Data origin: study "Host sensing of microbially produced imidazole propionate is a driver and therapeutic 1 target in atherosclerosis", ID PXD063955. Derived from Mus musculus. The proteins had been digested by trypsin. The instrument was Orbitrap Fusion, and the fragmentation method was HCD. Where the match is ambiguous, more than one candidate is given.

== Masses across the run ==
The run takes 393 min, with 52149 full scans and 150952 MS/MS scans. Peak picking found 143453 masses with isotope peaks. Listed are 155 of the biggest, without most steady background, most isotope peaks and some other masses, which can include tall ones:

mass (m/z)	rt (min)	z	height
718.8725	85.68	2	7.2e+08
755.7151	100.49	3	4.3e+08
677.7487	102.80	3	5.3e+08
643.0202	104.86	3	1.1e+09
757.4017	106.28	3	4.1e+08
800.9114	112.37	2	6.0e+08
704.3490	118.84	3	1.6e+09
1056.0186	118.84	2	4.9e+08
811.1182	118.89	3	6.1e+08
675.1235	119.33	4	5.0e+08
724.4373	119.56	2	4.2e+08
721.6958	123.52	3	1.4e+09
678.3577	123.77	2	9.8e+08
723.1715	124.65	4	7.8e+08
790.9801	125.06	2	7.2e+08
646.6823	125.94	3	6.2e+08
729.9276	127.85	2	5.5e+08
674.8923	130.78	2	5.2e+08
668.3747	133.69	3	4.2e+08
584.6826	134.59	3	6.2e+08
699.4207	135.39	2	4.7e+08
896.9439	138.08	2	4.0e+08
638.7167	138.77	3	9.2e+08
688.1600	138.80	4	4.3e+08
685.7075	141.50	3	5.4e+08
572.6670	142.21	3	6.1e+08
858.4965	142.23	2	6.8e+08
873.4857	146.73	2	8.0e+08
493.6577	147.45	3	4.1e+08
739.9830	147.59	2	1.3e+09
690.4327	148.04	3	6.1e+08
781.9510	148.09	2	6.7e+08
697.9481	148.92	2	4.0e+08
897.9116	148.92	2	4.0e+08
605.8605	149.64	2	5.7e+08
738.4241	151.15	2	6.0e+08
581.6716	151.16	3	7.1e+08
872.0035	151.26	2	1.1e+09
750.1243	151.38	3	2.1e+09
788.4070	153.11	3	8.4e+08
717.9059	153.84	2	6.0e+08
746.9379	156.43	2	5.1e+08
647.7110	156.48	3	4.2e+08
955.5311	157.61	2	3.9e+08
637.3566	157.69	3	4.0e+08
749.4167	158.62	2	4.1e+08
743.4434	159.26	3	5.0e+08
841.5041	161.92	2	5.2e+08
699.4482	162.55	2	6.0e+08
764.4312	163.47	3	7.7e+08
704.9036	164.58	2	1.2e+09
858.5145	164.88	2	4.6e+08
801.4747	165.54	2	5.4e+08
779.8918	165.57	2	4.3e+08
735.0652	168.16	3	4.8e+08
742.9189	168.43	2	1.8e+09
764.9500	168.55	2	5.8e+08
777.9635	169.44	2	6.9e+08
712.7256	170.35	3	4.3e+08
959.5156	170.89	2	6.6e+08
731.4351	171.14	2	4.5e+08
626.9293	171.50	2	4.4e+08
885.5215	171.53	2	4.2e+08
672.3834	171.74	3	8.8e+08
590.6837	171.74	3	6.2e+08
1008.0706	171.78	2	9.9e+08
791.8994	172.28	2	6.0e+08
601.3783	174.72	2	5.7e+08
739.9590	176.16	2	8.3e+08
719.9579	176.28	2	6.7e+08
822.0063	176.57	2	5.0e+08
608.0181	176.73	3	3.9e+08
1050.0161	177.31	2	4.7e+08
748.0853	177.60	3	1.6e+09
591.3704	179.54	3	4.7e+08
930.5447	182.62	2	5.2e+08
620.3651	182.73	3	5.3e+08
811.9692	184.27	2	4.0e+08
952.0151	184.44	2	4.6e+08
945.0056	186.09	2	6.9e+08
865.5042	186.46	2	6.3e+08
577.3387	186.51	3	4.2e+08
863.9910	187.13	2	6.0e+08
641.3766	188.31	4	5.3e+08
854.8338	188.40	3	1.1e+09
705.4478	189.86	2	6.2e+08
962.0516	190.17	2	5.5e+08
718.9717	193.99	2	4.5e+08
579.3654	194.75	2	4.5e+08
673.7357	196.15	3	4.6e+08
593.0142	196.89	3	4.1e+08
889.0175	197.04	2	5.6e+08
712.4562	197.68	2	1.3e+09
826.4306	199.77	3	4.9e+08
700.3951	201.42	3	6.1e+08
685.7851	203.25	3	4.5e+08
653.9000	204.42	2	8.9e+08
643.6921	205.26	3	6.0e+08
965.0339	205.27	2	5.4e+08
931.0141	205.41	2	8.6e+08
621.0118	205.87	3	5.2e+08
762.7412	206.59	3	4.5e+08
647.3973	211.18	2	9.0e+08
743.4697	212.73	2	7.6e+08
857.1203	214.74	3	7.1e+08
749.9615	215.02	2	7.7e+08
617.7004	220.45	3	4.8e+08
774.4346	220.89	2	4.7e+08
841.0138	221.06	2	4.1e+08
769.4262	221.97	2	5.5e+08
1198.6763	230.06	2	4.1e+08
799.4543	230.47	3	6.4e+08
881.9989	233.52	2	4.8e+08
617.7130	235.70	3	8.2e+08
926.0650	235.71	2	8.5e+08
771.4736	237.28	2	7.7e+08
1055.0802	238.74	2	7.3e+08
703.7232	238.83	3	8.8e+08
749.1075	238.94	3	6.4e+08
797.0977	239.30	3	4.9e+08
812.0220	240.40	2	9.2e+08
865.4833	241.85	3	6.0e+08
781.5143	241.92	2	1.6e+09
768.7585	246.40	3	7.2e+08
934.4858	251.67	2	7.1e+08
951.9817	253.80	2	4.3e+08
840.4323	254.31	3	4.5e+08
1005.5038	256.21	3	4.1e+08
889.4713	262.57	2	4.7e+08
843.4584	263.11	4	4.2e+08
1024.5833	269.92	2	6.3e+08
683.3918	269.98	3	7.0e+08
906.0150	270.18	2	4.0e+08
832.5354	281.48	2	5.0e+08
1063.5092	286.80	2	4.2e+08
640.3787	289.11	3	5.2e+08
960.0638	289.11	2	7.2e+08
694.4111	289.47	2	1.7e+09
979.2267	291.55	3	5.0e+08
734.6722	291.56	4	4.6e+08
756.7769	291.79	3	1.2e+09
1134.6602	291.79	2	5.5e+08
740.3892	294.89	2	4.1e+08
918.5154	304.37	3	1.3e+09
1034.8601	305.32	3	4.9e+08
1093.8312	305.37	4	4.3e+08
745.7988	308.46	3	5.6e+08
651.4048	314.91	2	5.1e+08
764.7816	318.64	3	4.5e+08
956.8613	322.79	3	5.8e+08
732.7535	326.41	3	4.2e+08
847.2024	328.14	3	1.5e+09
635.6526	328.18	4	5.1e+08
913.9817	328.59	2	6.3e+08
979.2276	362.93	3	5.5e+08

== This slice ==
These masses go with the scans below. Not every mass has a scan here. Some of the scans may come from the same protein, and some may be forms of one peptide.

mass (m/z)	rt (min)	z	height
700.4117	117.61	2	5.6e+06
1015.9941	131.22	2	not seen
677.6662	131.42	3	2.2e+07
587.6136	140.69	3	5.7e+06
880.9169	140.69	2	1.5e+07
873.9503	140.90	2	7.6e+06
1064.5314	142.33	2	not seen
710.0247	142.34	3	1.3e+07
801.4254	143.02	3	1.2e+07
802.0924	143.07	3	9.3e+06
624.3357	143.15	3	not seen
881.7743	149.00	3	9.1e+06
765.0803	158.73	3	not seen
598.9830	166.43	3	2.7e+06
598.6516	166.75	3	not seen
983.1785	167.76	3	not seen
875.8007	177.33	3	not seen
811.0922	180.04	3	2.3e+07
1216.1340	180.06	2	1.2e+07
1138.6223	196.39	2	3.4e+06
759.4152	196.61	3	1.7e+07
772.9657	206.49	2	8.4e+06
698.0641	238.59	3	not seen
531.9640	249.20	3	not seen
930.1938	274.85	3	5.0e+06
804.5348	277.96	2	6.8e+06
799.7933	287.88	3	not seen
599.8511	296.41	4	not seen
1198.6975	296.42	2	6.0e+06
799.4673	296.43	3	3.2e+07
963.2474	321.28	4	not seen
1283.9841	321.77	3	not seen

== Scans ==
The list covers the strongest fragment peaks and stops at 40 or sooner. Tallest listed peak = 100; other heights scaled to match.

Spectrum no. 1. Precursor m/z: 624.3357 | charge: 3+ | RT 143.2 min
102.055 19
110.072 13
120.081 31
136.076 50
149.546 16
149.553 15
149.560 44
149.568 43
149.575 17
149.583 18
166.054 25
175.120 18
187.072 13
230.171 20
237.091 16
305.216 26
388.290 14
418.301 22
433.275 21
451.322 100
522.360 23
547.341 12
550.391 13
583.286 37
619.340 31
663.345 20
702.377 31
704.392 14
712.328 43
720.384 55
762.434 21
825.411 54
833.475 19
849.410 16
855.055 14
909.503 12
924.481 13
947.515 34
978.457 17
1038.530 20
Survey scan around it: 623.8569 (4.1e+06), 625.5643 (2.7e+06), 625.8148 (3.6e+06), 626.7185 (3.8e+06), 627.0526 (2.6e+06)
Putative peptide: [TMTpro]-QGETLNVLETGYSR
P(correct): 99%
Source protein: Extracellular matrix protein 1 (Ecm1, Q61508)
Fragment annotation: 720.384 [b_4] | 825.411 [y_7] | 136.076 [immonium Y] | 712.328 [y_6] | 583.286 [y_5] | 947.515 [b_6] | 619.340 [b_3] | 702.377 [b_4-H2O] | 305.216 [whole tag] | 433.275 [b_1] | 1038.530 [y_9] | 102.055 [immonium E] | 833.475 [b_5] | 175.120 [y_1] | 187.072 [internal-GE] | 924.481 [y_8]

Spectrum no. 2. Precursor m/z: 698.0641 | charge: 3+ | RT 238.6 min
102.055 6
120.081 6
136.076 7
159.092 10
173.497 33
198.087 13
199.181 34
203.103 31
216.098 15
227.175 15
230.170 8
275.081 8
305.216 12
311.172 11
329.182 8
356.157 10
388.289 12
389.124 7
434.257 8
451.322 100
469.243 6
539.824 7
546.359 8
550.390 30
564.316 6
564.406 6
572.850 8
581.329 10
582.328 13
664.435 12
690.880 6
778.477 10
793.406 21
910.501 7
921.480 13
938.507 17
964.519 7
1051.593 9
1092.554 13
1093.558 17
Putative peptide: IINTASIQSLIC[Carbamidomethyl]NNVK[TMTpro]
P(correct): 90%
Source protein: Prostaglandin G/H synthase 2 (Ptgs2, Q05769)
Fragment annotation: 451.322 [y_1] | 199.181 [a_2] | 550.390 [y_2] | 938.507 [y_5] | 227.175 [b_2] | 216.098 [internal-NT] | 582.328 [b_6-H2O] | 921.480 [y_5-NH3] | 198.087 [internal-NT-H2O] | 664.435 [y_3] | 305.216 [whole tag] | 311.172 [internal-INT-H2O] | 778.477 [y_4] | 1051.593 [y_6] | 275.081 [internal-C[Carbamidomethyl]N] | 329.182 [internal-INT] | 910.501 [b_9-H2O] | 389.124 [internal-C[Carbamidomethyl]NN]

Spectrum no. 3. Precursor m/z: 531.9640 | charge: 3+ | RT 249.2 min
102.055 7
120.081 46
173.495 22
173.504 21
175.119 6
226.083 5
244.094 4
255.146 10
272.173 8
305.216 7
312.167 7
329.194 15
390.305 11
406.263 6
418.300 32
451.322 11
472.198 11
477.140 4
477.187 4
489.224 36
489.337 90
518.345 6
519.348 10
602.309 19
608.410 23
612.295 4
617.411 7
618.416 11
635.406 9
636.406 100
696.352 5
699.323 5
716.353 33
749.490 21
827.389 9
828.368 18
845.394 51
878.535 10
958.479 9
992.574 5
Putative peptide: [TMTpro]-LAFIENLC[Carbamidomethyl]GPR
P(correct): 99%
Source protein: Extracellular matrix protein 1 (Ecm1, Q61508)
Fragment annotation: 636.406 [b_3] | 489.337 [b_2] | 845.394 [y_7] | 120.081 [immonium F] | 489.224 [y_4] | 716.353 [y_6] | 418.300 [b_1] | 608.410 [a_3] | 749.490 [b_4] | 602.309 [y_5] | 828.368 [y_7-NH3] | 329.194 [y_3] | 472.198 [y_4-NH3] | 390.305 [a_1] | 255.146 [y_2-NH3] | 878.535 [b_5] | 958.479 [y_8] | 827.389 [y_7-H2O] | 272.173 [y_2] | 102.055 [immonium E] | 312.167 [y_3-NH3] | 305.216 [whole tag] | 175.119 [y_1] | 699.323 [y_6-NH3] | 226.083 [internal-EN-H2O] | 992.574 [b_6] | 244.094 [internal-EN]

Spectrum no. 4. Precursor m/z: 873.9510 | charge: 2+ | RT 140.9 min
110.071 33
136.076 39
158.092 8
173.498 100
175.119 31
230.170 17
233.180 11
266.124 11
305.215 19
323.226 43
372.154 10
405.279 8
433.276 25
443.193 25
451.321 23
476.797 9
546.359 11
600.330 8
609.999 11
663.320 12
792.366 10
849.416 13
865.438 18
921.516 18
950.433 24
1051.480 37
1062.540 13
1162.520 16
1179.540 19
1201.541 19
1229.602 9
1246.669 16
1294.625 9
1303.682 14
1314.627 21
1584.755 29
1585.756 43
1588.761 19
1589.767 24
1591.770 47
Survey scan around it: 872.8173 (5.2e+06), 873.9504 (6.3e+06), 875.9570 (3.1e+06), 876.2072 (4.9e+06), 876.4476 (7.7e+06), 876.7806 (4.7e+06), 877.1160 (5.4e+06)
Putative peptide: [TMTpro]-QINC[Carbamidomethyl]FNTNYLR
P(correct): 90%
Source protein: Extracellular matrix protein 1 (Ecm1, Q61508)
Fragment annotation: 136.076 [immonium Y] | 175.119 [y_1] | 433.276 [b_1] | 1314.627 [y_10] | 1201.541 [y_9] | 305.215 [whole tag] | 865.438 [p-NH3++] | 546.359 [b_2] | 158.092 [y_1-NH3] | 405.279 [a_1]

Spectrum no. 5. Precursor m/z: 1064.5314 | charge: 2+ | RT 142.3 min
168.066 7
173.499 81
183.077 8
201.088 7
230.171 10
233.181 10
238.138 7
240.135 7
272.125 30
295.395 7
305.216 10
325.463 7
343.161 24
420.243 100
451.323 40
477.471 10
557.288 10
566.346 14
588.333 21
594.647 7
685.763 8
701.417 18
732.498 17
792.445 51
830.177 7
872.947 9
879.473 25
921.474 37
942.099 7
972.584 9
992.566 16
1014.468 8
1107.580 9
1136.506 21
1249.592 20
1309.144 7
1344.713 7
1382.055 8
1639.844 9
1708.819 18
Putative peptide: [TMTpro]-DPALC[Carbamidomethyl]C[Carbamidomethyl]DLSPEDK[TMTpro]
P(correct): 99%
Source protein: Extracellular matrix protein 1 (Ecm1, Q61508)
Fragment annotation: 420.243 [b_1] | 792.445 [y_4] | 451.323 [y_1] | 879.473 [y_5] | 1136.506 [b_7] | 588.333 [b_3] | 1249.592 [b_8] | 701.417 [b_4] | 1708.819 [y_12] | 992.566 [y_6] | 566.346 [y_2] | 305.216 [whole tag] | 1107.580 [y_7]

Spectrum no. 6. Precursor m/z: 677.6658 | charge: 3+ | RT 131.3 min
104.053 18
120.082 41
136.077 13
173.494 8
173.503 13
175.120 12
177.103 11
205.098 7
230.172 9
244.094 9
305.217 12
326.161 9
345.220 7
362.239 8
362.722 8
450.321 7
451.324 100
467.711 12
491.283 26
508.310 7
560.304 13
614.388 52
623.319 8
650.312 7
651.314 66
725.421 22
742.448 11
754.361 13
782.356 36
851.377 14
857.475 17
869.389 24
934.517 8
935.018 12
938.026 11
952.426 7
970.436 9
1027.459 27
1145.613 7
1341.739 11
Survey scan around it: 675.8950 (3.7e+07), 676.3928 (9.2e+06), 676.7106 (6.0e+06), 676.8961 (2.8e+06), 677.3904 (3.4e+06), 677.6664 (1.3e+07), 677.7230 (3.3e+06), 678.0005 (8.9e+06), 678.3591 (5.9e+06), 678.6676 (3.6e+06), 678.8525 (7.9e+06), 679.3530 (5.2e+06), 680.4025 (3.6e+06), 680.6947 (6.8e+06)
Putative peptide: [TMTpro]-GEC[Carbamidomethyl]MSTGFDQYK[TMTpro]
P(correct): 99%
Source protein: Prostaglandin G/H synthase 2 (Ptgs2, Q05769)
Fragment annotation: 451.324 [y_1] | 651.314 [b_3] | 614.388 [y_2] | 120.082 [immonium F] | 782.356 [b_4] | 1027.459 [b_7] | 491.283 [b_2] | 869.389 [b_5] | 725.421 [y_3-NH3] | 104.053 [immonium M] | 857.475 [y_4] | 851.377 [b_5-H2O] | 754.361 [a_4] | 136.077 [immonium Y] | 305.217 [whole tag] | 742.448 [y_3] | 177.103 [internal-GF-CO] | 970.436 [b_6] | 244.094 [internal-DQ] | 623.319 [a_3] | 362.239 [b_1] | 952.426 [b_6-H2O] | 205.098 [internal-GF]

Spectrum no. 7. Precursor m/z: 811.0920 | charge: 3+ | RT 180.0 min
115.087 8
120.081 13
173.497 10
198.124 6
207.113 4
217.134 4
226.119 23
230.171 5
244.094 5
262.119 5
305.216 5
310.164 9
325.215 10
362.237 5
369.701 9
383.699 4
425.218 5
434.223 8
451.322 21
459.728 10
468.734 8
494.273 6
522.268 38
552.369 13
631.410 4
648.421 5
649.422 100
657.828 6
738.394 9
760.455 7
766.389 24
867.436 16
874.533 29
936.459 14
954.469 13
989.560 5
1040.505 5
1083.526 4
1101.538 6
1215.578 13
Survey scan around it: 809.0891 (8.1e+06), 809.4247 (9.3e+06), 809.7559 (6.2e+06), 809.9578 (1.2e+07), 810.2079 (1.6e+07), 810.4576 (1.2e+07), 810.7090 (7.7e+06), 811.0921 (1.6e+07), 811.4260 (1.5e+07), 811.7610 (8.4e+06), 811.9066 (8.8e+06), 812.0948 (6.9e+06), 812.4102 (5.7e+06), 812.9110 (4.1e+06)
Putative peptide: [TMTpro]-GC[Carbamidomethyl]PFTSFNVQDPQPTK[TMTpro]
P(correct): 99%
Source protein: Prostaglandin G/H synthase 2 (Ptgs2, Q05769)
Fragment annotation: 649.422 [y_3] | 522.268 [b_2] | 874.533 [y_5] | 766.389 [b_4] | 226.119 [internal-PQ] | 451.322 [y_1] | 867.436 [b_5] | 936.459 [b_6-H2O] | 954.469 [b_6] | 120.081 [immonium F] | 1215.578 [b_8] | 552.369 [y_2] | 325.215 [y_3++] | 738.394 [a_4] | 760.455 [y_4-NH3] | 198.124 [internal-PQ-CO] | 1101.538 [b_7] | 494.273 [a_2] | 989.560 [y_6] | 262.119 [internal-FN] | 305.216 [whole tag] | 362.237 [b_1] | 244.094 [internal-QD] | 631.410 [y_3-H2O] | 1083.526 [b_7-H2O]

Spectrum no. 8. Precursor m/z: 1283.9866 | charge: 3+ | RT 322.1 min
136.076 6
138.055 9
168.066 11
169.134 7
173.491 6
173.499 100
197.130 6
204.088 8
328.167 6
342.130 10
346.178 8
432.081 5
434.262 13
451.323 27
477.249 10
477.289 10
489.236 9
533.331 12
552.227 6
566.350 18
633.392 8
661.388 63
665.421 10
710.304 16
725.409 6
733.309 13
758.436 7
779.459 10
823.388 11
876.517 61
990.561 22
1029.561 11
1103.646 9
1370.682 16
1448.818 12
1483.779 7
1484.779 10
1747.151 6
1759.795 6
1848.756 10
Putative peptide: [TMTpro]-EVQPPSSPEDIPVYEEDWPTFLNPNVDK[TMTpro]
P(correct): 99%
Source protein: Extracellular matrix protein 1 (Ecm1, Q61508)
Fragment annotation: 661.388 [b_3] | 876.517 [y_5] | 451.323 [y_1] | 990.561 [y_6] | 566.350 [y_2] | 1370.682 [b_10] | 434.262 [b_1] | 733.309 [internal-PVYEED] | 533.331 [b_2] | 1448.818 [y_10] | 1029.561 [b_7] | 665.421 [y_3] | 1484.779 [b_11 iso1] | 342.130 [internal-PED] | 779.459 [y_4] | 1103.646 [y_7] | 489.236 [internal-PVYE] | 346.178 [internal-PTF] | 633.392 [a_3] | 1483.779 [b_11] | 758.436 [b_4] | 169.134 [internal-PV-CO] | 136.076 [immonium Y] | 328.167 [internal-PTF-H2O] | 197.130 [internal-PV]

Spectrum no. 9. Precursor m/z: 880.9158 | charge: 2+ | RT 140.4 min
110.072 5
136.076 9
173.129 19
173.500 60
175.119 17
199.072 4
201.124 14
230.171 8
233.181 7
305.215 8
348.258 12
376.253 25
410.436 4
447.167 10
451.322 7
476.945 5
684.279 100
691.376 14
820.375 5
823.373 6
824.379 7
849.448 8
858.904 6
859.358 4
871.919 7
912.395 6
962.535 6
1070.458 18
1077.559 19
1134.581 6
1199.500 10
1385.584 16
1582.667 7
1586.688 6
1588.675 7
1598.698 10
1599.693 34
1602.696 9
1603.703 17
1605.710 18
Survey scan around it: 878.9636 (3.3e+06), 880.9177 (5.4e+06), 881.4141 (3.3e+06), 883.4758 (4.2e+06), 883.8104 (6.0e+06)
Putative peptide: [TMTpro]-AWEGTLDGYC[Carbamidomethyl]ER
P(correct): 99%
Source protein: Extracellular matrix protein 1 (Ecm1, Q61508)
Fragment annotation: 684.279 [y_5] | 376.253 [b_1] | 1077.559 [b_7] | 1070.458 [y_9] | 175.119 [y_1] | 1385.584 [y_11] | 691.376 [b_3] | 348.258 [a_1] | 1199.500 [y_10] | 447.167 [y_3-NH3] | 136.076 [immonium Y] | 849.448 [b_5] | 305.215 [whole tag] | 871.919 [p-H2O++] | 912.395 [y_7] | 962.535 [b_6] | 1134.581 [b_8]

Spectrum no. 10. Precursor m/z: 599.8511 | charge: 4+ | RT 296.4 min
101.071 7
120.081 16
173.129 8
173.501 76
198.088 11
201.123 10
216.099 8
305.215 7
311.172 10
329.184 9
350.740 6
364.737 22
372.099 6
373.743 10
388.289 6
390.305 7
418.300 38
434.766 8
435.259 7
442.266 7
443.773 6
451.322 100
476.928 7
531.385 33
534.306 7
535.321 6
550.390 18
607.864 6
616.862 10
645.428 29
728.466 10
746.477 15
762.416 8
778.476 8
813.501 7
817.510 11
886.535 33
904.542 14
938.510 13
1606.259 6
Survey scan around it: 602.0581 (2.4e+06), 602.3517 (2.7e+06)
Compared with scan 2, this peptide measures about 304.20 Da heavier. Recurring here: that scan's y_1, y_2, y_4 and y_5. Shifted by that mass: that scan's b_2 to 531.385.
Putative peptide: [TMTpro]-IINTASIQSLIC[Carbamidomethyl]NNVK[TMTpro]
P(correct): 99%
Source protein: Prostaglandin G/H synthase 2 (Ptgs2, Q05769)
Fragment annotation: 451.322 [y_1] | 418.300 [b_1] | 886.535 [b_6-H2O] | 531.385 [b_2] | 645.428 [b_3] | 550.390 [y_2] | 746.477 [b_4] | 904.542 [b_6] | 938.510 [y_5] | 198.088 [internal-NT-H2O] | 817.510 [b_5] | 728.466 [b_4-H2O] | 311.172 [internal-INT-H2O] | 201.123 [internal-SI] | 329.184 [internal-INT] | 173.129 [internal-SI-CO] | 216.099 [internal-NT] | 778.476 [y_4] | 442.266 [internal-IQSL] | 101.071 [immonium Q] | 390.305 [a_1] | 305.215 [whole tag]

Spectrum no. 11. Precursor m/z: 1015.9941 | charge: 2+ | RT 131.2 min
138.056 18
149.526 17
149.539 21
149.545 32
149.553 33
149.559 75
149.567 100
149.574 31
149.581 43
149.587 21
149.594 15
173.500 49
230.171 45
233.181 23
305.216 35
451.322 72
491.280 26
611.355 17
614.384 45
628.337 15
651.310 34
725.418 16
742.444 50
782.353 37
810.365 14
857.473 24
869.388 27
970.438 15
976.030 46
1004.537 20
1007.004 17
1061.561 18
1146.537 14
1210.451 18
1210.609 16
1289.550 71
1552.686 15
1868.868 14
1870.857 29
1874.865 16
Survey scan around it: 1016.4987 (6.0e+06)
The same neutral mass as scan 6, in a different charge state and at about the same time. The peaks in common include that scan's b_3, b_4, b_5, b_6, y_1, y_2, y_3 and y_4.
Putative peptide: [TMTpro]-GEC[Carbamidomethyl]MSTGFDQYK[TMTpro]
P(correct): 99%
Source protein: Prostaglandin G/H synthase 2 (Ptgs2, Q05769)
Fragment annotation: 451.322 [y_1] | 1289.550 [b_9] | 742.444 [y_3] | 614.384 [y_2] | 782.353 [b_4] | 305.216 [whole tag] | 651.310 [b_3] | 869.388 [b_5] | 491.280 [b_2] | 857.473 [y_4] | 1004.537 [y_5] | 1061.561 [y_6] | 725.418 [y_3-NH3] | 970.438 [b_6]

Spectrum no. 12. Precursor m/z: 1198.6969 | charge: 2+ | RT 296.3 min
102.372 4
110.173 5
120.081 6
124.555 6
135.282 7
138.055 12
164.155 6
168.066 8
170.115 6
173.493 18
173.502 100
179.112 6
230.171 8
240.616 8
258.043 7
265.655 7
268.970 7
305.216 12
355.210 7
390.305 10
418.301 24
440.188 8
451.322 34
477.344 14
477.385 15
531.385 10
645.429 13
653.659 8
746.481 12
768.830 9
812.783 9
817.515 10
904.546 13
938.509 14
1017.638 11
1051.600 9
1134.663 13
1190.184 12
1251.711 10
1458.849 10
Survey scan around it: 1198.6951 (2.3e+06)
Same neutral mass as scan 10, at another charge and at about the same time. Shared peaks include scan 10's b_1, b_2, b_3, b_4, b_5, b_6, y_1 and y_5.
Putative peptide: [TMTpro]-IINTASIQSLIC[Carbamidomethyl]NNVK[TMTpro]
P(correct): 99%
Source protein: Prostaglandin G/H synthase 2 (Ptgs2, Q05769)
Fragment annotation: 451.322 [y_1] | 418.301 [b_1] | 938.509 [y_5] | 645.429 [b_3] | 904.546 [b_6] | 1190.184 [p-NH3++] | 746.481 [b_4] | 305.216 [whole tag] | 1017.638 [b_7] | 390.305 [a_1] | 531.385 [b_2] | 817.515 [b_5] | 1251.711 [y_8] | 1051.600 [y_6]

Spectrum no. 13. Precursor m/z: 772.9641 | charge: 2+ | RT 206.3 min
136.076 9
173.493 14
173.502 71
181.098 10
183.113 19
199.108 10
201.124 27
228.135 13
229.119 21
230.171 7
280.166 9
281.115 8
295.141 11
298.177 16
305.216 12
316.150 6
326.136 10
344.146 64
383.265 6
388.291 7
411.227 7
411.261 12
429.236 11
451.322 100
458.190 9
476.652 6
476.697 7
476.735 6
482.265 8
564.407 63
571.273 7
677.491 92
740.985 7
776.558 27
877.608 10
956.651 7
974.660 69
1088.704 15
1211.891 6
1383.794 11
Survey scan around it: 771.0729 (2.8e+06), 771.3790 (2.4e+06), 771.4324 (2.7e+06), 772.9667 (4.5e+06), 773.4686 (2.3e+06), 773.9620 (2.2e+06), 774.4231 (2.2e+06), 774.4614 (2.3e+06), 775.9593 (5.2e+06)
Putative peptide: LDDINPTVLIK[TMTpro]
P(correct): 99%
Source protein: Prostaglandin G/H synthase 2 (Ptgs2, Q05769)
Fragment annotation: 451.322 [y_1] | 677.491 [y_3] | 974.660 [y_6] | 344.146 [b_3] | 564.407 [y_2] | 776.558 [y_4] | 201.124 [a_2] | 229.119 [b_2] | 298.177 [internal-PTV] | 1088.704 [y_7] | 228.135 [internal-IN] | 305.216 [whole tag] | 411.261 [internal-PTVL] | 877.608 [y_5] | 199.108 [internal-PT] | 326.136 [b_3-H2O] | 181.098 [internal-PT-H2O] | 458.190 [internal-DDIN] | 280.166 [internal-PTV-H2O] | 571.273 [b_5] | 956.651 [y_6-H2O] | 316.150 [a_3]

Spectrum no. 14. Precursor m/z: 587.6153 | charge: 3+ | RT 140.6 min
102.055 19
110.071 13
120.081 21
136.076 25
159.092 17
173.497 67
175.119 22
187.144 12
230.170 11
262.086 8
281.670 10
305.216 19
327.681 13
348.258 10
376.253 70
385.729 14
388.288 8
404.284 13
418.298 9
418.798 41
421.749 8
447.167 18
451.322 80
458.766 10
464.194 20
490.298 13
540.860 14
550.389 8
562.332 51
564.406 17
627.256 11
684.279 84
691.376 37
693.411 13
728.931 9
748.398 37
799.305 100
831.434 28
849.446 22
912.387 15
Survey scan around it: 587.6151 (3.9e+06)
The same neutral mass as scan 9, at another charge and at about the same time. Recurring here: that scan's b_1, b_3, b_5, y_1, y_5 and y_7.
Putative peptide: [TMTpro]-AWEGTLDGYC[Carbamidomethyl]ER
P(correct): 99%
Source protein: Extracellular matrix protein 1 (Ecm1, Q61508)
Fragment annotation: 799.305 [y_6] | 684.279 [y_5] | 376.253 [b_1] | 562.332 [b_2] | 691.376 [b_3] | 748.398 [b_4] | 831.434 [b_5-H2O] | 136.076 [immonium Y] | 175.119 [y_1] | 849.446 [b_5] | 464.194 [y_3] | 305.216 [whole tag] | 102.055 [immonium E] | 447.167 [y_3-NH3] | 159.092 [immonium W] | 912.387 [y_7] | 627.256 [y_4] | 348.258 [a_1]

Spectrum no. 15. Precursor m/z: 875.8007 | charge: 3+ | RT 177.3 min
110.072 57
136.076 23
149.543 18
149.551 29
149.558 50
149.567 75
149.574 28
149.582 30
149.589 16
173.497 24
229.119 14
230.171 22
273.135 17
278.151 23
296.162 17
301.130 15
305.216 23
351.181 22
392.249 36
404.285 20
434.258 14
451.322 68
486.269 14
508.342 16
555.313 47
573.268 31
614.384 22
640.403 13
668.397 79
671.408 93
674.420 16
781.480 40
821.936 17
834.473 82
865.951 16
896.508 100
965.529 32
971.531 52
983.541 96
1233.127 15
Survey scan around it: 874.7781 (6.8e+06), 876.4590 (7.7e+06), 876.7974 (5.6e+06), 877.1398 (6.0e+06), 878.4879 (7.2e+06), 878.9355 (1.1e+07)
Putative peptide: [TMTpro]-SYLIDSPPTYNVHYGYK[TMTpro]
P(correct): 99%
Source protein: Prostaglandin G/H synthase 2 (Ptgs2, Q05769)
Fragment annotation: 896.508 [b_5] | 983.541 [b_6] | 671.408 [y_3] | 834.473 [y_4] | 668.397 [b_3] | 451.322 [y_1] | 110.072 [immonium H] | 971.531 [y_5] | 555.313 [b_2] | 781.480 [b_4] | 392.249 [b_1] | 965.529 [b_6-H2O] | 573.268 [internal-PPTYN] | 278.151 [internal-PPT-H2O] | 136.076 [immonium Y] | 305.216 [whole tag] | 351.181 [internal-NVH] | 614.384 [y_2] | 273.135 [internal-HY-CO] | 821.936 [y_11++] | 296.162 [internal-PPT] | 301.130 [internal-HY] | 486.269 [y_5++] | 229.119 [internal-ID] | 640.403 [a_3]

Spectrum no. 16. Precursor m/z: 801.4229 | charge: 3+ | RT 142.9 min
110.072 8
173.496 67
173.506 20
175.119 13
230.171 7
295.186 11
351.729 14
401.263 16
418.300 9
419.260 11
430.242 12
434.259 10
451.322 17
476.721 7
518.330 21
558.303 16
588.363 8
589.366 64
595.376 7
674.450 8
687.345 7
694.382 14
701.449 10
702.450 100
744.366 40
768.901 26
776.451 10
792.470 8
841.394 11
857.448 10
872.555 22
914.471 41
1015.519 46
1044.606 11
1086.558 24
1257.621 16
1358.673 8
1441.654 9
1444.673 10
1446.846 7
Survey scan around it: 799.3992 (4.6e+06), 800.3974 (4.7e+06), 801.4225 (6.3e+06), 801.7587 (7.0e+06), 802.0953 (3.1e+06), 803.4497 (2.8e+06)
Putative peptide: [TMTpro]-NVALVAGDTGNATGLGEQGPTR
P(correct): 99%
Source protein: Extracellular matrix protein 1 (Ecm1, Q61508)
Fragment annotation: 702.450 [b_4] | 589.366 [b_3] | 1015.519 [y_10] | 914.471 [y_9] | 744.366 [y_7] | 1086.558 [y_11] | 872.555 [b_6] | 518.330 [b_2] | 558.303 [y_5] | 1257.621 [y_13] | 175.119 [y_1] | 430.242 [y_4] | 419.260 [b_1] | 1044.606 [b_8] | 857.448 [y_8] | 674.450 [a_4] | 1358.673 [y_14] | 687.345 [y_6]

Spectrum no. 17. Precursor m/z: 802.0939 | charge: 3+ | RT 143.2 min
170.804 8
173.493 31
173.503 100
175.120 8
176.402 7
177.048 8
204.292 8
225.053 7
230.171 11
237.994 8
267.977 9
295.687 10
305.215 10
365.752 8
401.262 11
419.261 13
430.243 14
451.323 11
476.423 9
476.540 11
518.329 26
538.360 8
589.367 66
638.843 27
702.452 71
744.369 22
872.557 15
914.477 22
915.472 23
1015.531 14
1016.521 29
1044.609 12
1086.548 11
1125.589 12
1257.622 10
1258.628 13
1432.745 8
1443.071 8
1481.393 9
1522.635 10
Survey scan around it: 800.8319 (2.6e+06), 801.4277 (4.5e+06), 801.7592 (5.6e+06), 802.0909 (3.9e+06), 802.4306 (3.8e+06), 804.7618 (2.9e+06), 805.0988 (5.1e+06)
Putative peptide: [TMTpro]-NVALVAGDTGNATGLGEQGPTR selected as M+2
P(correct): 98%
Source protein: Extracellular matrix protein 1 (Ecm1, Q61508)
Fragment annotation: 702.452 [b_4] | 589.367 [b_3] | 518.329 [b_2] | 915.472 [y_9 iso1] | 914.477 [y_9] | 744.369 [y_7] | 872.557 [b_6] | 1015.531 [y_10] | 430.243 [y_4] | 1258.628 [y_13 iso1] | 419.261 [b_1] | 1044.609 [b_8] | 1257.622 [y_13] | 305.215 [whole tag] | 175.120 [y_1]

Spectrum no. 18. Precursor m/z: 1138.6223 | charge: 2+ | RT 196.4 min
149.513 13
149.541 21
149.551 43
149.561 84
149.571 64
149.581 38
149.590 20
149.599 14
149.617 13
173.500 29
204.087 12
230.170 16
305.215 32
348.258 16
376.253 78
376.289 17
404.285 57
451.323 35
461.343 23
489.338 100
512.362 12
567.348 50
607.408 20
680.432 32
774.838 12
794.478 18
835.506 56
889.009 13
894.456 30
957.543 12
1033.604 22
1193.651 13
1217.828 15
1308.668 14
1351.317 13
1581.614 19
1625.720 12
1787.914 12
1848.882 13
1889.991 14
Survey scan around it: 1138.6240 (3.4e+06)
Putative peptide: [TMTpro]-ALPPVADDC[Carbamidomethyl]PTPMGVK[TMTpro]
P(correct): 99%
Source protein: Prostaglandin G/H synthase 2 (Ptgs2, Q05769)
Fragment annotation: 489.338 [b_2] | 376.253 [b_1] | 835.506 [y_5] | 451.323 [y_1] | 305.215 [whole tag] | 894.456 [y_14++] | 461.343 [a_2] | 1033.604 [y_7] | 607.408 [y_3] | 348.258 [a_1] | 1308.668 [y_9] | 1193.651 [y_8] | 1787.914 [y_14]

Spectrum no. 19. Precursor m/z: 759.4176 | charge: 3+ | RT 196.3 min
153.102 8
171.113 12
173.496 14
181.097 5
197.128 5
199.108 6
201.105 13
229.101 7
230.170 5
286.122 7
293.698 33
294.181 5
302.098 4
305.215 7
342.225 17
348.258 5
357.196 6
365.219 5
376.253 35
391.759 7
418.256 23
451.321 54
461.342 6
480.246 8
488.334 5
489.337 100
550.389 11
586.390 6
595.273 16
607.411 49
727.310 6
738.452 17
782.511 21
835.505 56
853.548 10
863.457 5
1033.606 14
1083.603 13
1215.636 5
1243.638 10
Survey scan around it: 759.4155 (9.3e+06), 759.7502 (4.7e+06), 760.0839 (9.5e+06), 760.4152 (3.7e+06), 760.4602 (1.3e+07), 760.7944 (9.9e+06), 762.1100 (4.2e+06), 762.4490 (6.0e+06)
Same neutral mass as scan 18, in a different charge state and at about the same time. Shared peaks include that scan's b_1, b_2, y_1, y_3, y_5 and y_7.
Putative peptide: [TMTpro]-ALPPVADDC[Carbamidomethyl]PTPMGVK[TMTpro]
P(correct): 99%
Source protein: Prostaglandin G/H synthase 2 (Ptgs2, Q05769)
Fragment annotation: 489.337 [b_2] | 835.505 [y_5] | 451.321 [y_1] | 607.411 [y_3] | 376.253 [b_1] | 418.256 [y_5++] | 782.511 [b_5] | 738.452 [y_4] | 595.273 [internal-PPVADD] | 1033.606 [y_7] | 201.105 [internal-PM-CO] | 1083.603 [b_8] | 171.113 [internal-VA] | 550.389 [y_2] | 853.548 [b_6] | 1243.638 [b_9] | 480.246 [internal-PPVAD] | 305.215 [whole tag] | 229.101 [internal-PM] | 286.122 [internal-PMG] | 461.342 [a_2] | 586.390 [b_3] | 199.108 [internal-PT] | 294.181 [internal-PPV] | 181.097 [internal-PT-H2O] | 1215.636 [a_9] | 348.258 [a_1] | 197.128 [internal-PV] | 365.219 [internal-PPVA] | 302.098 [internal-ADD]

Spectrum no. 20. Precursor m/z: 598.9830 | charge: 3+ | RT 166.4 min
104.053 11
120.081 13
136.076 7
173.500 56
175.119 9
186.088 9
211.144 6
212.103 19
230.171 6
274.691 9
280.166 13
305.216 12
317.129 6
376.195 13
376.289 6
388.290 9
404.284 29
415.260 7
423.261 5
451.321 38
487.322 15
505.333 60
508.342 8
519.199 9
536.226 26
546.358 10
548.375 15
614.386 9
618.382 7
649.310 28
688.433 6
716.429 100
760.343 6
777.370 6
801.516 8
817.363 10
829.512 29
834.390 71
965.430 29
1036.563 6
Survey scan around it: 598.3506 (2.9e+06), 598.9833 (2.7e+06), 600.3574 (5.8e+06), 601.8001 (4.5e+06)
Putative peptide: [TMTpro]-VTPNLMGQLC[Carbamidomethyl]GSGR selected as M+1
P(correct): 99%
Source protein: Extracellular matrix protein 1 (Ecm1, Q61508)
Fragment annotation: 716.429 [b_4] | 834.390 [y_8] | 505.333 [b_2] | 965.430 [y_9] | 829.512 [b_5] | 404.284 [b_1] | 649.310 [y_6] | 536.226 [y_5] | 212.103 [internal-PN] | 487.322 [b_2-H2O] | 376.195 [y_4] | 305.216 [whole tag] | 104.053 [immonium M] | 817.363 [y_8-NH3] | 519.199 [y_5-NH3] | 175.119 [y_1] | 186.088 [internal-GQ] | 801.516 [a_5] | 688.433 [a_4] | 760.343 [y_7-NH3] | 777.370 [y_7] | 317.129 [internal-MGQ] | 376.289 [a_1]

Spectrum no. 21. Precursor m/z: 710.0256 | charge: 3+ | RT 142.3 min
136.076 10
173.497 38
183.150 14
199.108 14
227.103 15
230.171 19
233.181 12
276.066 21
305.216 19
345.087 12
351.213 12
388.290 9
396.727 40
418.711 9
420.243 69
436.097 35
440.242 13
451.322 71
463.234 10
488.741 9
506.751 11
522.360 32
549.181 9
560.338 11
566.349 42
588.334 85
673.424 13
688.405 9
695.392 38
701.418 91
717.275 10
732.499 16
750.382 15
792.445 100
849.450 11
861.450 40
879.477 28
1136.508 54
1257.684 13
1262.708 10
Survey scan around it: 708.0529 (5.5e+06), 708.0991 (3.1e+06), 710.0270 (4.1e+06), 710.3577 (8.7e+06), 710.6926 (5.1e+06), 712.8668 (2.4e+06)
Same neutral mass as scan 5, in a different charge state and at about the same time. Shared peaks include scan 5's b_1, b_3, b_4, b_7, y_1, y_2, y_4 and y_5.
Putative peptide: [TMTpro]-DPALC[Carbamidomethyl]C[Carbamidomethyl]DLSPEDK[TMTpro]
P(correct): 99%
Source protein: Extracellular matrix protein 1 (Ecm1, Q61508)
Fragment annotation: 792.445 [y_4] | 701.418 [b_4] | 588.334 [b_3] | 451.322 [y_1] | 420.243 [b_1] | 1136.508 [b_7] | 566.349 [y_2] | 861.450 [b_5] | 396.727 [y_4++] | 695.392 [y_3] | 436.097 [internal-C[Carbamidomethyl]C[Carbamidomethyl]D] | 879.477 [y_5] | 276.066 [internal-C[Carbamidomethyl]D] | 305.216 [whole tag] | 227.103 [internal-PE] | 199.108 [internal-PE-CO] | 673.424 [a_4] | 440.242 [y_5++] | 560.338 [a_3] | 717.275 [internal-PALC[Carbamidomethyl]C[Carbamidomethyl]D] | 549.181 [internal-LC[Carbamidomethyl]C[Carbamidomethyl]D]

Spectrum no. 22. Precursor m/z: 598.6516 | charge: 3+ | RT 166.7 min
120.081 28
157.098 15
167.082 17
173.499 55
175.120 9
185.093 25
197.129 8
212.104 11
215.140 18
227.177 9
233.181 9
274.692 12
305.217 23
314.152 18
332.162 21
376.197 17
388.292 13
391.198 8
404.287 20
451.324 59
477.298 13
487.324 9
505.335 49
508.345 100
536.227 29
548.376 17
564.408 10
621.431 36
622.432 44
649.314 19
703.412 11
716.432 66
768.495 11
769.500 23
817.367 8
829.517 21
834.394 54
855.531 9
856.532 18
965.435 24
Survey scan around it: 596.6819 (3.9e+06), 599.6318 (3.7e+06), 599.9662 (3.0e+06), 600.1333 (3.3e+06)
Putative peptide: [TMTpro]-VTPNLMGQLC[Carbamidomethyl]GSGR
P(correct): 99%
Source protein: Extracellular matrix protein 1 (Ecm1, Q61508)
Fragment annotation: 716.432 [b_4] | 834.394 [y_8] | 505.335 [b_2] | 536.227 [y_5] | 965.435 [y_9] | 305.217 [whole tag] | 829.517 [b_5] | 404.287 [b_1] | 649.314 [y_6] | 376.197 [y_4] | 175.120 [y_1] | 487.324 [b_2-H2O] | 817.367 [y_8-NH3]

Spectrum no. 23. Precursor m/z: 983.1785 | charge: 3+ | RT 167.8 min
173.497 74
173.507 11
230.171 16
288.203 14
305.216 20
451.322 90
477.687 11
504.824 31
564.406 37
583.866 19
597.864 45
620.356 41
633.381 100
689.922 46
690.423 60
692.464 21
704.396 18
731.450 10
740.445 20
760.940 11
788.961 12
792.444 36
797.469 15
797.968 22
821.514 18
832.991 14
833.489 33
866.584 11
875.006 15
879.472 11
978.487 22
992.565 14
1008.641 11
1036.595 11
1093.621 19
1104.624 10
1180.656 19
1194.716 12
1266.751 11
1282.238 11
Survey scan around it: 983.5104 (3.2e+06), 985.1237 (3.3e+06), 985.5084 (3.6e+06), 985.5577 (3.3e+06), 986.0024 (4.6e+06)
Relative to scan 21, the neutral mass is about 819.46 Da heavier. Shared peaks include scan 21's y_1, y_4 and y_5.
Putative peptide: [TMTpro]-NSWK[TMTpro]DPALC[Carbamidomethyl]C[Carbamidomethyl]DLSPEDK[TMTpro]
P(correct): 90%
Source protein: Extracellular matrix protein 1 (Ecm1, Q61508)
Fragment annotation: 451.322 [y_1] | 620.356 [b_5++] | 792.444 [y_4] | 978.487 [b_11++] | 305.216 [whole tag] | 704.396 [b_7++] | 992.565 [y_6] | 879.472 [y_5] | 760.940 [b_8++]

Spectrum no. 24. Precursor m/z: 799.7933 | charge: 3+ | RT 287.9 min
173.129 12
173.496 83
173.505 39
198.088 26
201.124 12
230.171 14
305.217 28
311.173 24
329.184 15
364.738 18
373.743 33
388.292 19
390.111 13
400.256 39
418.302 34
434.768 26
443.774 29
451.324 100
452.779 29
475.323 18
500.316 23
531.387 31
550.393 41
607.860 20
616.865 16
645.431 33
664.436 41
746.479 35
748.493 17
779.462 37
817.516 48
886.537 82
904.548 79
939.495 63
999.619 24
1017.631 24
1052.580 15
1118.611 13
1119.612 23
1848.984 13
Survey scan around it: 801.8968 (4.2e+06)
Against scan 12, the neutral mass is about 0.98 Da heavier. The peaks in common include scan 12's b_1, b_2, b_3, b_4, b_5, b_6, b_7 and y_1. Shifted by that mass: scan 12's y_5 to 939.495, y_6 to 1052.580.
Putative peptide: [TMTpro]-IINTASIQSLIC[Carbamidomethyl]N[Deamidated]NVK[TMTpro]
P(correct): 95%
Source protein: Prostaglandin G/H synthase 2 (Ptgs2, Q05769)
Fragment annotation: 451.324 [y_1] | 886.537 [b_6-H2O] | 904.548 [b_6] | 939.495 [y_5] | 817.516 [b_5] | 550.393 [y_2] | 664.436 [y_3] | 779.462 [y_4] | 746.479 [b_4] | 418.302 [b_1] | 645.431 [b_3] | 531.387 [b_2] | 305.217 [whole tag] | 1017.631 [b_7] | 311.173 [internal-INT-H2O] | 999.619 [b_7-H2O] | 1052.580 [y_6] | 329.184 [internal-INT] | 390.111 [internal-C[Carbamidomethyl]N[Deamidated]N] | 1848.984 [y_14-H2O] | 173.129 [internal-SI-CO] | 201.124 [internal-SI]

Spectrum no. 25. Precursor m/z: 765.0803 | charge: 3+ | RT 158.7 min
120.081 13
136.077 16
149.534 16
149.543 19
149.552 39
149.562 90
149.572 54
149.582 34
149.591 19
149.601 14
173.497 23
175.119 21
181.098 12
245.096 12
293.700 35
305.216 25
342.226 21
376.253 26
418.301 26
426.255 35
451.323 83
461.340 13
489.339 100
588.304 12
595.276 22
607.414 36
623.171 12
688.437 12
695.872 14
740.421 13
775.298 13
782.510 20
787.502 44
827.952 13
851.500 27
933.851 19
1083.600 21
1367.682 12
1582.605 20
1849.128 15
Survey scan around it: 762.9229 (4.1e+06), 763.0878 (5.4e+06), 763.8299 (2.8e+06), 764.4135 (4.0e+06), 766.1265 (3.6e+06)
Putative peptide: [TMTpro]-ALPPVADDC[Carbamidomethyl]PTPM[Oxidation]GVK[TMTpro] selected as M+1
P(correct): 85%
Source protein: Prostaglandin G/H synthase 2 (Ptgs2, Q05769)
Fragment annotation: 489.339 [b_2] | 451.323 [y_1] | 787.502 [y_5-CH4SO] | 607.414 [y_3] | 426.255 [y_5++] | 851.500 [y_5] | 376.253 [b_1] | 305.216 [whole tag] | 595.276 [internal-PPVADD] | 1083.600 [b_8] | 782.510 [b_5] | 461.340 [a_2]

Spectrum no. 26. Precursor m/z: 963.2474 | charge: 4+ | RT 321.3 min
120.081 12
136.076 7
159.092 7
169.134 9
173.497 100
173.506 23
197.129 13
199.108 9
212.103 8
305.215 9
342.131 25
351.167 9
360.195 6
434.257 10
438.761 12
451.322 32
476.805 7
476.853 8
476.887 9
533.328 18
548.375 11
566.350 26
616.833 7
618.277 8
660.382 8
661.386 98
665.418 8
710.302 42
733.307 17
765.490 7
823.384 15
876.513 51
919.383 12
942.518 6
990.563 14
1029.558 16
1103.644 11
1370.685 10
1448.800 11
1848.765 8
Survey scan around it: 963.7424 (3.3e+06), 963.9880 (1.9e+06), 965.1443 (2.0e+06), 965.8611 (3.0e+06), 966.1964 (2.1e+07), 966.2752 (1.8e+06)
Same neutral mass as scan 8, at another charge. Recurring here: that scan's b_10, y_1, y_2, y_3, y_5, y_6, y_7 and y_10.
Putative peptide: [TMTpro]-EVQPPSSPEDIPVYEEDWPTFLNPNVDK[TMTpro]
P(correct): 90%
Source protein: Extracellular matrix protein 1 (Ecm1, Q61508)
Fragment annotation: 661.386 [b_3] | 876.513 [y_5] | 451.322 [y_1] | 566.350 [y_2] | 342.131 [internal-PED] | 533.328 [b_2] | 733.307 [internal-PVYEED] | 1029.558 [b_7] | 990.563 [y_6] | 197.129 [internal-PV] | 438.761 [y_5++] | 120.081 [immonium F] | 1448.800 [y_10] | 1103.644 [y_7] | 434.257 [b_1] | 1370.685 [b_10] | 305.215 [whole tag] | 169.134 [internal-PV-CO] | 199.108 [internal-PT] | 665.418 [y_3] | 618.277 [internal-PVYEE] | 212.103 [internal-NP] | 136.076 [immonium Y] | 159.092 [immonium W] | 360.195 [internal-PVY] | 942.518 [b_6]

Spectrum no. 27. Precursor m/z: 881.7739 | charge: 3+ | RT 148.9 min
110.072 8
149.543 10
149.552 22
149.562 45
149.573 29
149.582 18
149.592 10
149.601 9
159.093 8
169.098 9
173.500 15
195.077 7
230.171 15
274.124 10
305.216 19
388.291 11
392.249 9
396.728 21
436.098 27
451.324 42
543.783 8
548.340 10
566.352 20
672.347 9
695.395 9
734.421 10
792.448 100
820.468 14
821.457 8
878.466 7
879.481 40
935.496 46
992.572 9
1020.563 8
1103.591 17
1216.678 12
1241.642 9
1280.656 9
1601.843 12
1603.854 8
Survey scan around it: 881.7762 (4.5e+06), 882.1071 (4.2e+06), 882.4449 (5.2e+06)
Relative to scan 23, the neutral mass is about 304.21 Da lighter. The peaks in common include that scan's y_1, y_4, y_5 and y_6.
Putative peptide: NSWK[TMTpro]DPALC[Carbamidomethyl]C[Carbamidomethyl]DLSPEDK[TMTpro]
P(correct): 99%
Source protein: Extracellular matrix protein 1 (Ecm1, Q61508)
Fragment annotation: 792.448 [y_4] | 935.496 [b_5] | 451.324 [y_1] | 879.481 [y_5] | 436.098 [internal-C[Carbamidomethyl]C[Carbamidomethyl]D] | 396.728 [y_4++] | 566.352 [y_2] | 305.216 [whole tag] | 1103.591 [b_7] | 820.468 [b_4] | 1216.678 [b_8] | 734.421 [internal-WK[TMTpro]D] | 274.124 [internal-LC[Carbamidomethyl]] | 548.340 [y_2-H2O] | 695.395 [y_3] | 169.098 [internal-PA] | 992.572 [y_6] | 821.457 [internal-SWK[TMTpro]D] | 159.093 [immonium W] | 543.783 [b_7-NH3++]

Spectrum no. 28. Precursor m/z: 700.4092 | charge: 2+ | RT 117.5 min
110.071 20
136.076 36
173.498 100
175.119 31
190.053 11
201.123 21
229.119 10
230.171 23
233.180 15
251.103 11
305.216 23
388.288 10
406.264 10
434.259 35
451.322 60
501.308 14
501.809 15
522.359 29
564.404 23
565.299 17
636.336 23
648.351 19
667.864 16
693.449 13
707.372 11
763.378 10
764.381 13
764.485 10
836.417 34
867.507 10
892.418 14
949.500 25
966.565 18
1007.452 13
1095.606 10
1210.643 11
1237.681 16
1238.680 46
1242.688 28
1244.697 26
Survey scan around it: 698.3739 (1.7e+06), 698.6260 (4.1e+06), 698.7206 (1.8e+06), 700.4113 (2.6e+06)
Putative peptide: [TMTpro]-EMAAELK[TMTpro]
P(correct): 98%
Source protein: Prostaglandin G/H synthase 2 (Ptgs2, Q05769) (or a close relative)
Fragment annotation: 451.322 [y_1] | 434.259 [b_1] | 836.417 [b_5] | 949.500 [b_6] | 636.336 [b_3] | 305.216 [whole tag] | 564.404 [y_2] | 966.565 [y_6] | 565.299 [b_2] | 693.449 [y_3] | 707.372 [b_4] | 764.485 [y_4] | 406.264 [a_1]

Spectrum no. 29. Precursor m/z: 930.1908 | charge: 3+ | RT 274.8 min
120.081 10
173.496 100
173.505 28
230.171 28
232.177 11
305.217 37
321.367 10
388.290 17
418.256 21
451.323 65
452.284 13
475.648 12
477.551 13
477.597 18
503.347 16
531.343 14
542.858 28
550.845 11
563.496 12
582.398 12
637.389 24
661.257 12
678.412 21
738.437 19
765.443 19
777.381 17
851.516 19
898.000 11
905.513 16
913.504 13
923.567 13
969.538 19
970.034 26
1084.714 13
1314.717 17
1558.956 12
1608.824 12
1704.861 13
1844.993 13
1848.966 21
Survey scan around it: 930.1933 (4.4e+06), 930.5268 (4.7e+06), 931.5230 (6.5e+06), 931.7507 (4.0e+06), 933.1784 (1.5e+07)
Putative peptide: [TMTpro]-FSLK[TMTpro]PYTSFEELTGEK[TMTpro]
P(correct): 90%
Source protein: Prostaglandin G/H synthase 2 (Ptgs2, Q05769)
Fragment annotation: 451.323 [y_1] | 305.217 [whole tag] | 542.858 [b_4++] | 970.034 [b_11++ iso1] | 637.389 [y_3] | 738.437 [y_4] | 969.538 [b_11++] | 851.516 [y_5] | 1084.714 [b_4] | 1704.861 [y_12] | 452.284 [b_1] | 120.081 [immonium F]

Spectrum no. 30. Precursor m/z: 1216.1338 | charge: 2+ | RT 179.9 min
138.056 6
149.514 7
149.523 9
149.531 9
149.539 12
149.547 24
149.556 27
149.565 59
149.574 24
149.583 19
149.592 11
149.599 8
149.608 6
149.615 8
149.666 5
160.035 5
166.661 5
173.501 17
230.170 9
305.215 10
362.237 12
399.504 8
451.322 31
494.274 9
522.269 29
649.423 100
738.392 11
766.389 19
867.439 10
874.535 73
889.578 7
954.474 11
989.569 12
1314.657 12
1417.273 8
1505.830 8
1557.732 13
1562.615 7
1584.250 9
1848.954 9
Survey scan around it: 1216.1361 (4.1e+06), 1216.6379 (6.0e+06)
Same neutral mass as scan 7, in a different charge state and at about the same time. Recurring here: that scan's b_2, b_4, b_5, b_6, y_1, y_3, y_5 and y_6.
Putative peptide: [TMTpro]-GC[Carbamidomethyl]PFTSFNVQDPQPTK[TMTpro]
P(correct): 99%
Source protein: Prostaglandin G/H synthase 2 (Ptgs2, Q05769)
Fragment annotation: 649.423 [y_3] | 874.535 [y_5] | 451.322 [y_1] | 522.269 [b_2] | 766.389 [b_4] | 1557.732 [b_11] | 989.569 [y_6] | 362.237 [b_1] | 1314.657 [b_9] | 738.392 [a_4] | 954.474 [b_6] | 305.215 [whole tag] | 867.439 [b_5] | 494.274 [a_2]

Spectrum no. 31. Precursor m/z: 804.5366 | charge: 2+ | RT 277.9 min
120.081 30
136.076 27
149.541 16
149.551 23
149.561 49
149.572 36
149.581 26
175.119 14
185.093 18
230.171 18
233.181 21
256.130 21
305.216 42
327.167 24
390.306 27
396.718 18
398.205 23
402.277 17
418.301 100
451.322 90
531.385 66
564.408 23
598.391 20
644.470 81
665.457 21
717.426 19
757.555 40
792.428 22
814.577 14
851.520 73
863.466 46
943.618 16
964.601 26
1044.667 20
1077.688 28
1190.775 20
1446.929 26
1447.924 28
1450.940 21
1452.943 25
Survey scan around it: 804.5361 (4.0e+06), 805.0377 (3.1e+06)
Putative peptide: [TMTpro]-LILIGETIK[TMTpro]
P(correct): 99%
Source protein: Prostaglandin G/H synthase 2 (Ptgs2, Q05769) (or a close relative)
Fragment annotation: 418.301 [b_1] | 451.322 [y_1] | 644.470 [b_3] | 851.520 [y_5] | 531.385 [b_2] | 305.216 [whole tag] | 757.555 [b_4] | 1077.688 [y_7] | 390.306 [a_1] | 964.601 [y_6] | 564.408 [y_2] | 665.457 [y_3] | 1044.667 [b_7] | 1190.775 [y_8] | 943.618 [b_6] | 814.577 [b_5]

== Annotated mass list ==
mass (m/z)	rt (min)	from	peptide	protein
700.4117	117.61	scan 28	[TMTpro]-EMAAELK[TMTpro]	Ptgs2 (or a close relative)
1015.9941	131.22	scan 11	[TMTpro]-GEC[Carbamidomethyl]MSTGFDQYK[TMTpro]	Ptgs2
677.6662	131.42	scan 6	[TMTpro]-GEC[Carbamidomethyl]MSTGFDQYK[TMTpro]	Ptgs2
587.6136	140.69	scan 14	[TMTpro]-AWEGTLDGYC[Carbamidomethyl]ER	Ecm1
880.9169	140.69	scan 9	[TMTpro]-AWEGTLDGYC[Carbamidomethyl]ER	Ecm1
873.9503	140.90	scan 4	[TMTpro]-QINC[Carbamidomethyl]FNTNYLR	Ecm1
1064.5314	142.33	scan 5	[TMTpro]-DPALC[Carbamidomethyl]C[Carbamidomethyl]DLSPEDK[TMTpro]	Ecm1
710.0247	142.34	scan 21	[TMTpro]-DPALC[Carbamidomethyl]C[Carbamidomethyl]DLSPEDK[TMTpro]	Ecm1
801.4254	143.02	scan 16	[TMTpro]-NVALVAGDTGNATGLGEQGPTR	Ecm1
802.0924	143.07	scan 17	[TMTpro]-NVALVAGDTGNATGLGEQGPTR selected as M+2	Ecm1
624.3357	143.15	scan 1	[TMTpro]-QGETLNVLETGYSR	Ecm1
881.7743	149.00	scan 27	NSWK[TMTpro]DPALC[Carbamidomethyl]C[Carbamidomethyl]DLSPEDK[TMTpro]	Ecm1
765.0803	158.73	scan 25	[TMTpro]-ALPPVADDC[Carbamidomethyl]PTPM[Oxidation]GVK[TMTpro] selected as M+1	Ptgs2
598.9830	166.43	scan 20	[TMTpro]-VTPNLMGQLC[Carbamidomethyl]GSGR selected as M+1	Ecm1
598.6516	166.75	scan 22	[TMTpro]-VTPNLMGQLC[Carbamidomethyl]GSGR	Ecm1
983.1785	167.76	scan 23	[TMTpro]-NSWK[TMTpro]DPALC[Carbamidomethyl]C[Carbamidomethyl]DLSPEDK[TMTpro]	Ecm1
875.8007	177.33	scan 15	[TMTpro]-SYLIDSPPTYNVHYGYK[TMTpro]	Ptgs2
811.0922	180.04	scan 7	[TMTpro]-GC[Carbamidomethyl]PFTSFNVQDPQPTK[TMTpro]	Ptgs2
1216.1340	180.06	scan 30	[TMTpro]-GC[Carbamidomethyl]PFTSFNVQDPQPTK[TMTpro]	Ptgs2
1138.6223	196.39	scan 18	[TMTpro]-ALPPVADDC[Carbamidomethyl]PTPMGVK[TMTpro]	Ptgs2
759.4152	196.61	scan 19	[TMTpro]-ALPPVADDC[Carbamidomethyl]PTPMGVK[TMTpro]	Ptgs2
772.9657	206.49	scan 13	LDDINPTVLIK[TMTpro]	Ptgs2
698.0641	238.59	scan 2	IINTASIQSLIC[Carbamidomethyl]NNVK[TMTpro]	Ptgs2
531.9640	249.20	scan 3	[TMTpro]-LAFIENLC[Carbamidomethyl]GPR	Ecm1
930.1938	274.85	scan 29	[TMTpro]-FSLK[TMTpro]PYTSFEELTGEK[TMTpro]	Ptgs2
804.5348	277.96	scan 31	[TMTpro]-LILIGETIK[TMTpro]	Ptgs2 (or a close relative)
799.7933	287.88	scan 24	[TMTpro]-IINTASIQSLIC[Carbamidomethyl]N[Deamidated]NVK[TMTpro]	Ptgs2
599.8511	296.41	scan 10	[TMTpro]-IINTASIQSLIC[Carbamidomethyl]NNVK[TMTpro]	Ptgs2
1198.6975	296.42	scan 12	[TMTpro]-IINTASIQSLIC[Carbamidomethyl]NNVK[TMTpro]	Ptgs2
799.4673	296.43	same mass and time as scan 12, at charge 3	[TMTpro]-IINTASIQSLIC[Carbamidomethyl]NNVK[TMTpro]	Ptgs2
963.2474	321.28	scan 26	[TMTpro]-EVQPPSSPEDIPVYEEDWPTFLNPNVDK[TMTpro]	Ecm1
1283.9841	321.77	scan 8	[TMTpro]-EVQPPSSPEDIPVYEEDWPTFLNPNVDK[TMTpro]	Ecm1

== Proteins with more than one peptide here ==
- Scans 1, 3, 4, 5, 8, 9, 14, 16, 17, 20, 21, 22, 23, 26 and 27: 9 peptides of Extracellular matrix protein 1 (Ecm1, Q61508). These scans cover residues 79-106, 225-238, 380-391, 436-449, 485-495 and 497-546 of its 559 residues.
- Scans 2, 6, 7, 10, 11, 12, 13, 15, 18, 19, 24, 25, 28, 29, 30 and 31: 9 peptides of Prostaglandin G/H synthase 2 (Ptgs2, Q05769). These scans cover residues 30-41, 107-123, 137-152, 320-328, 456-478, 544-575 and 588-598 of its 604 residues. 2 of the peptides could also come from a close relative.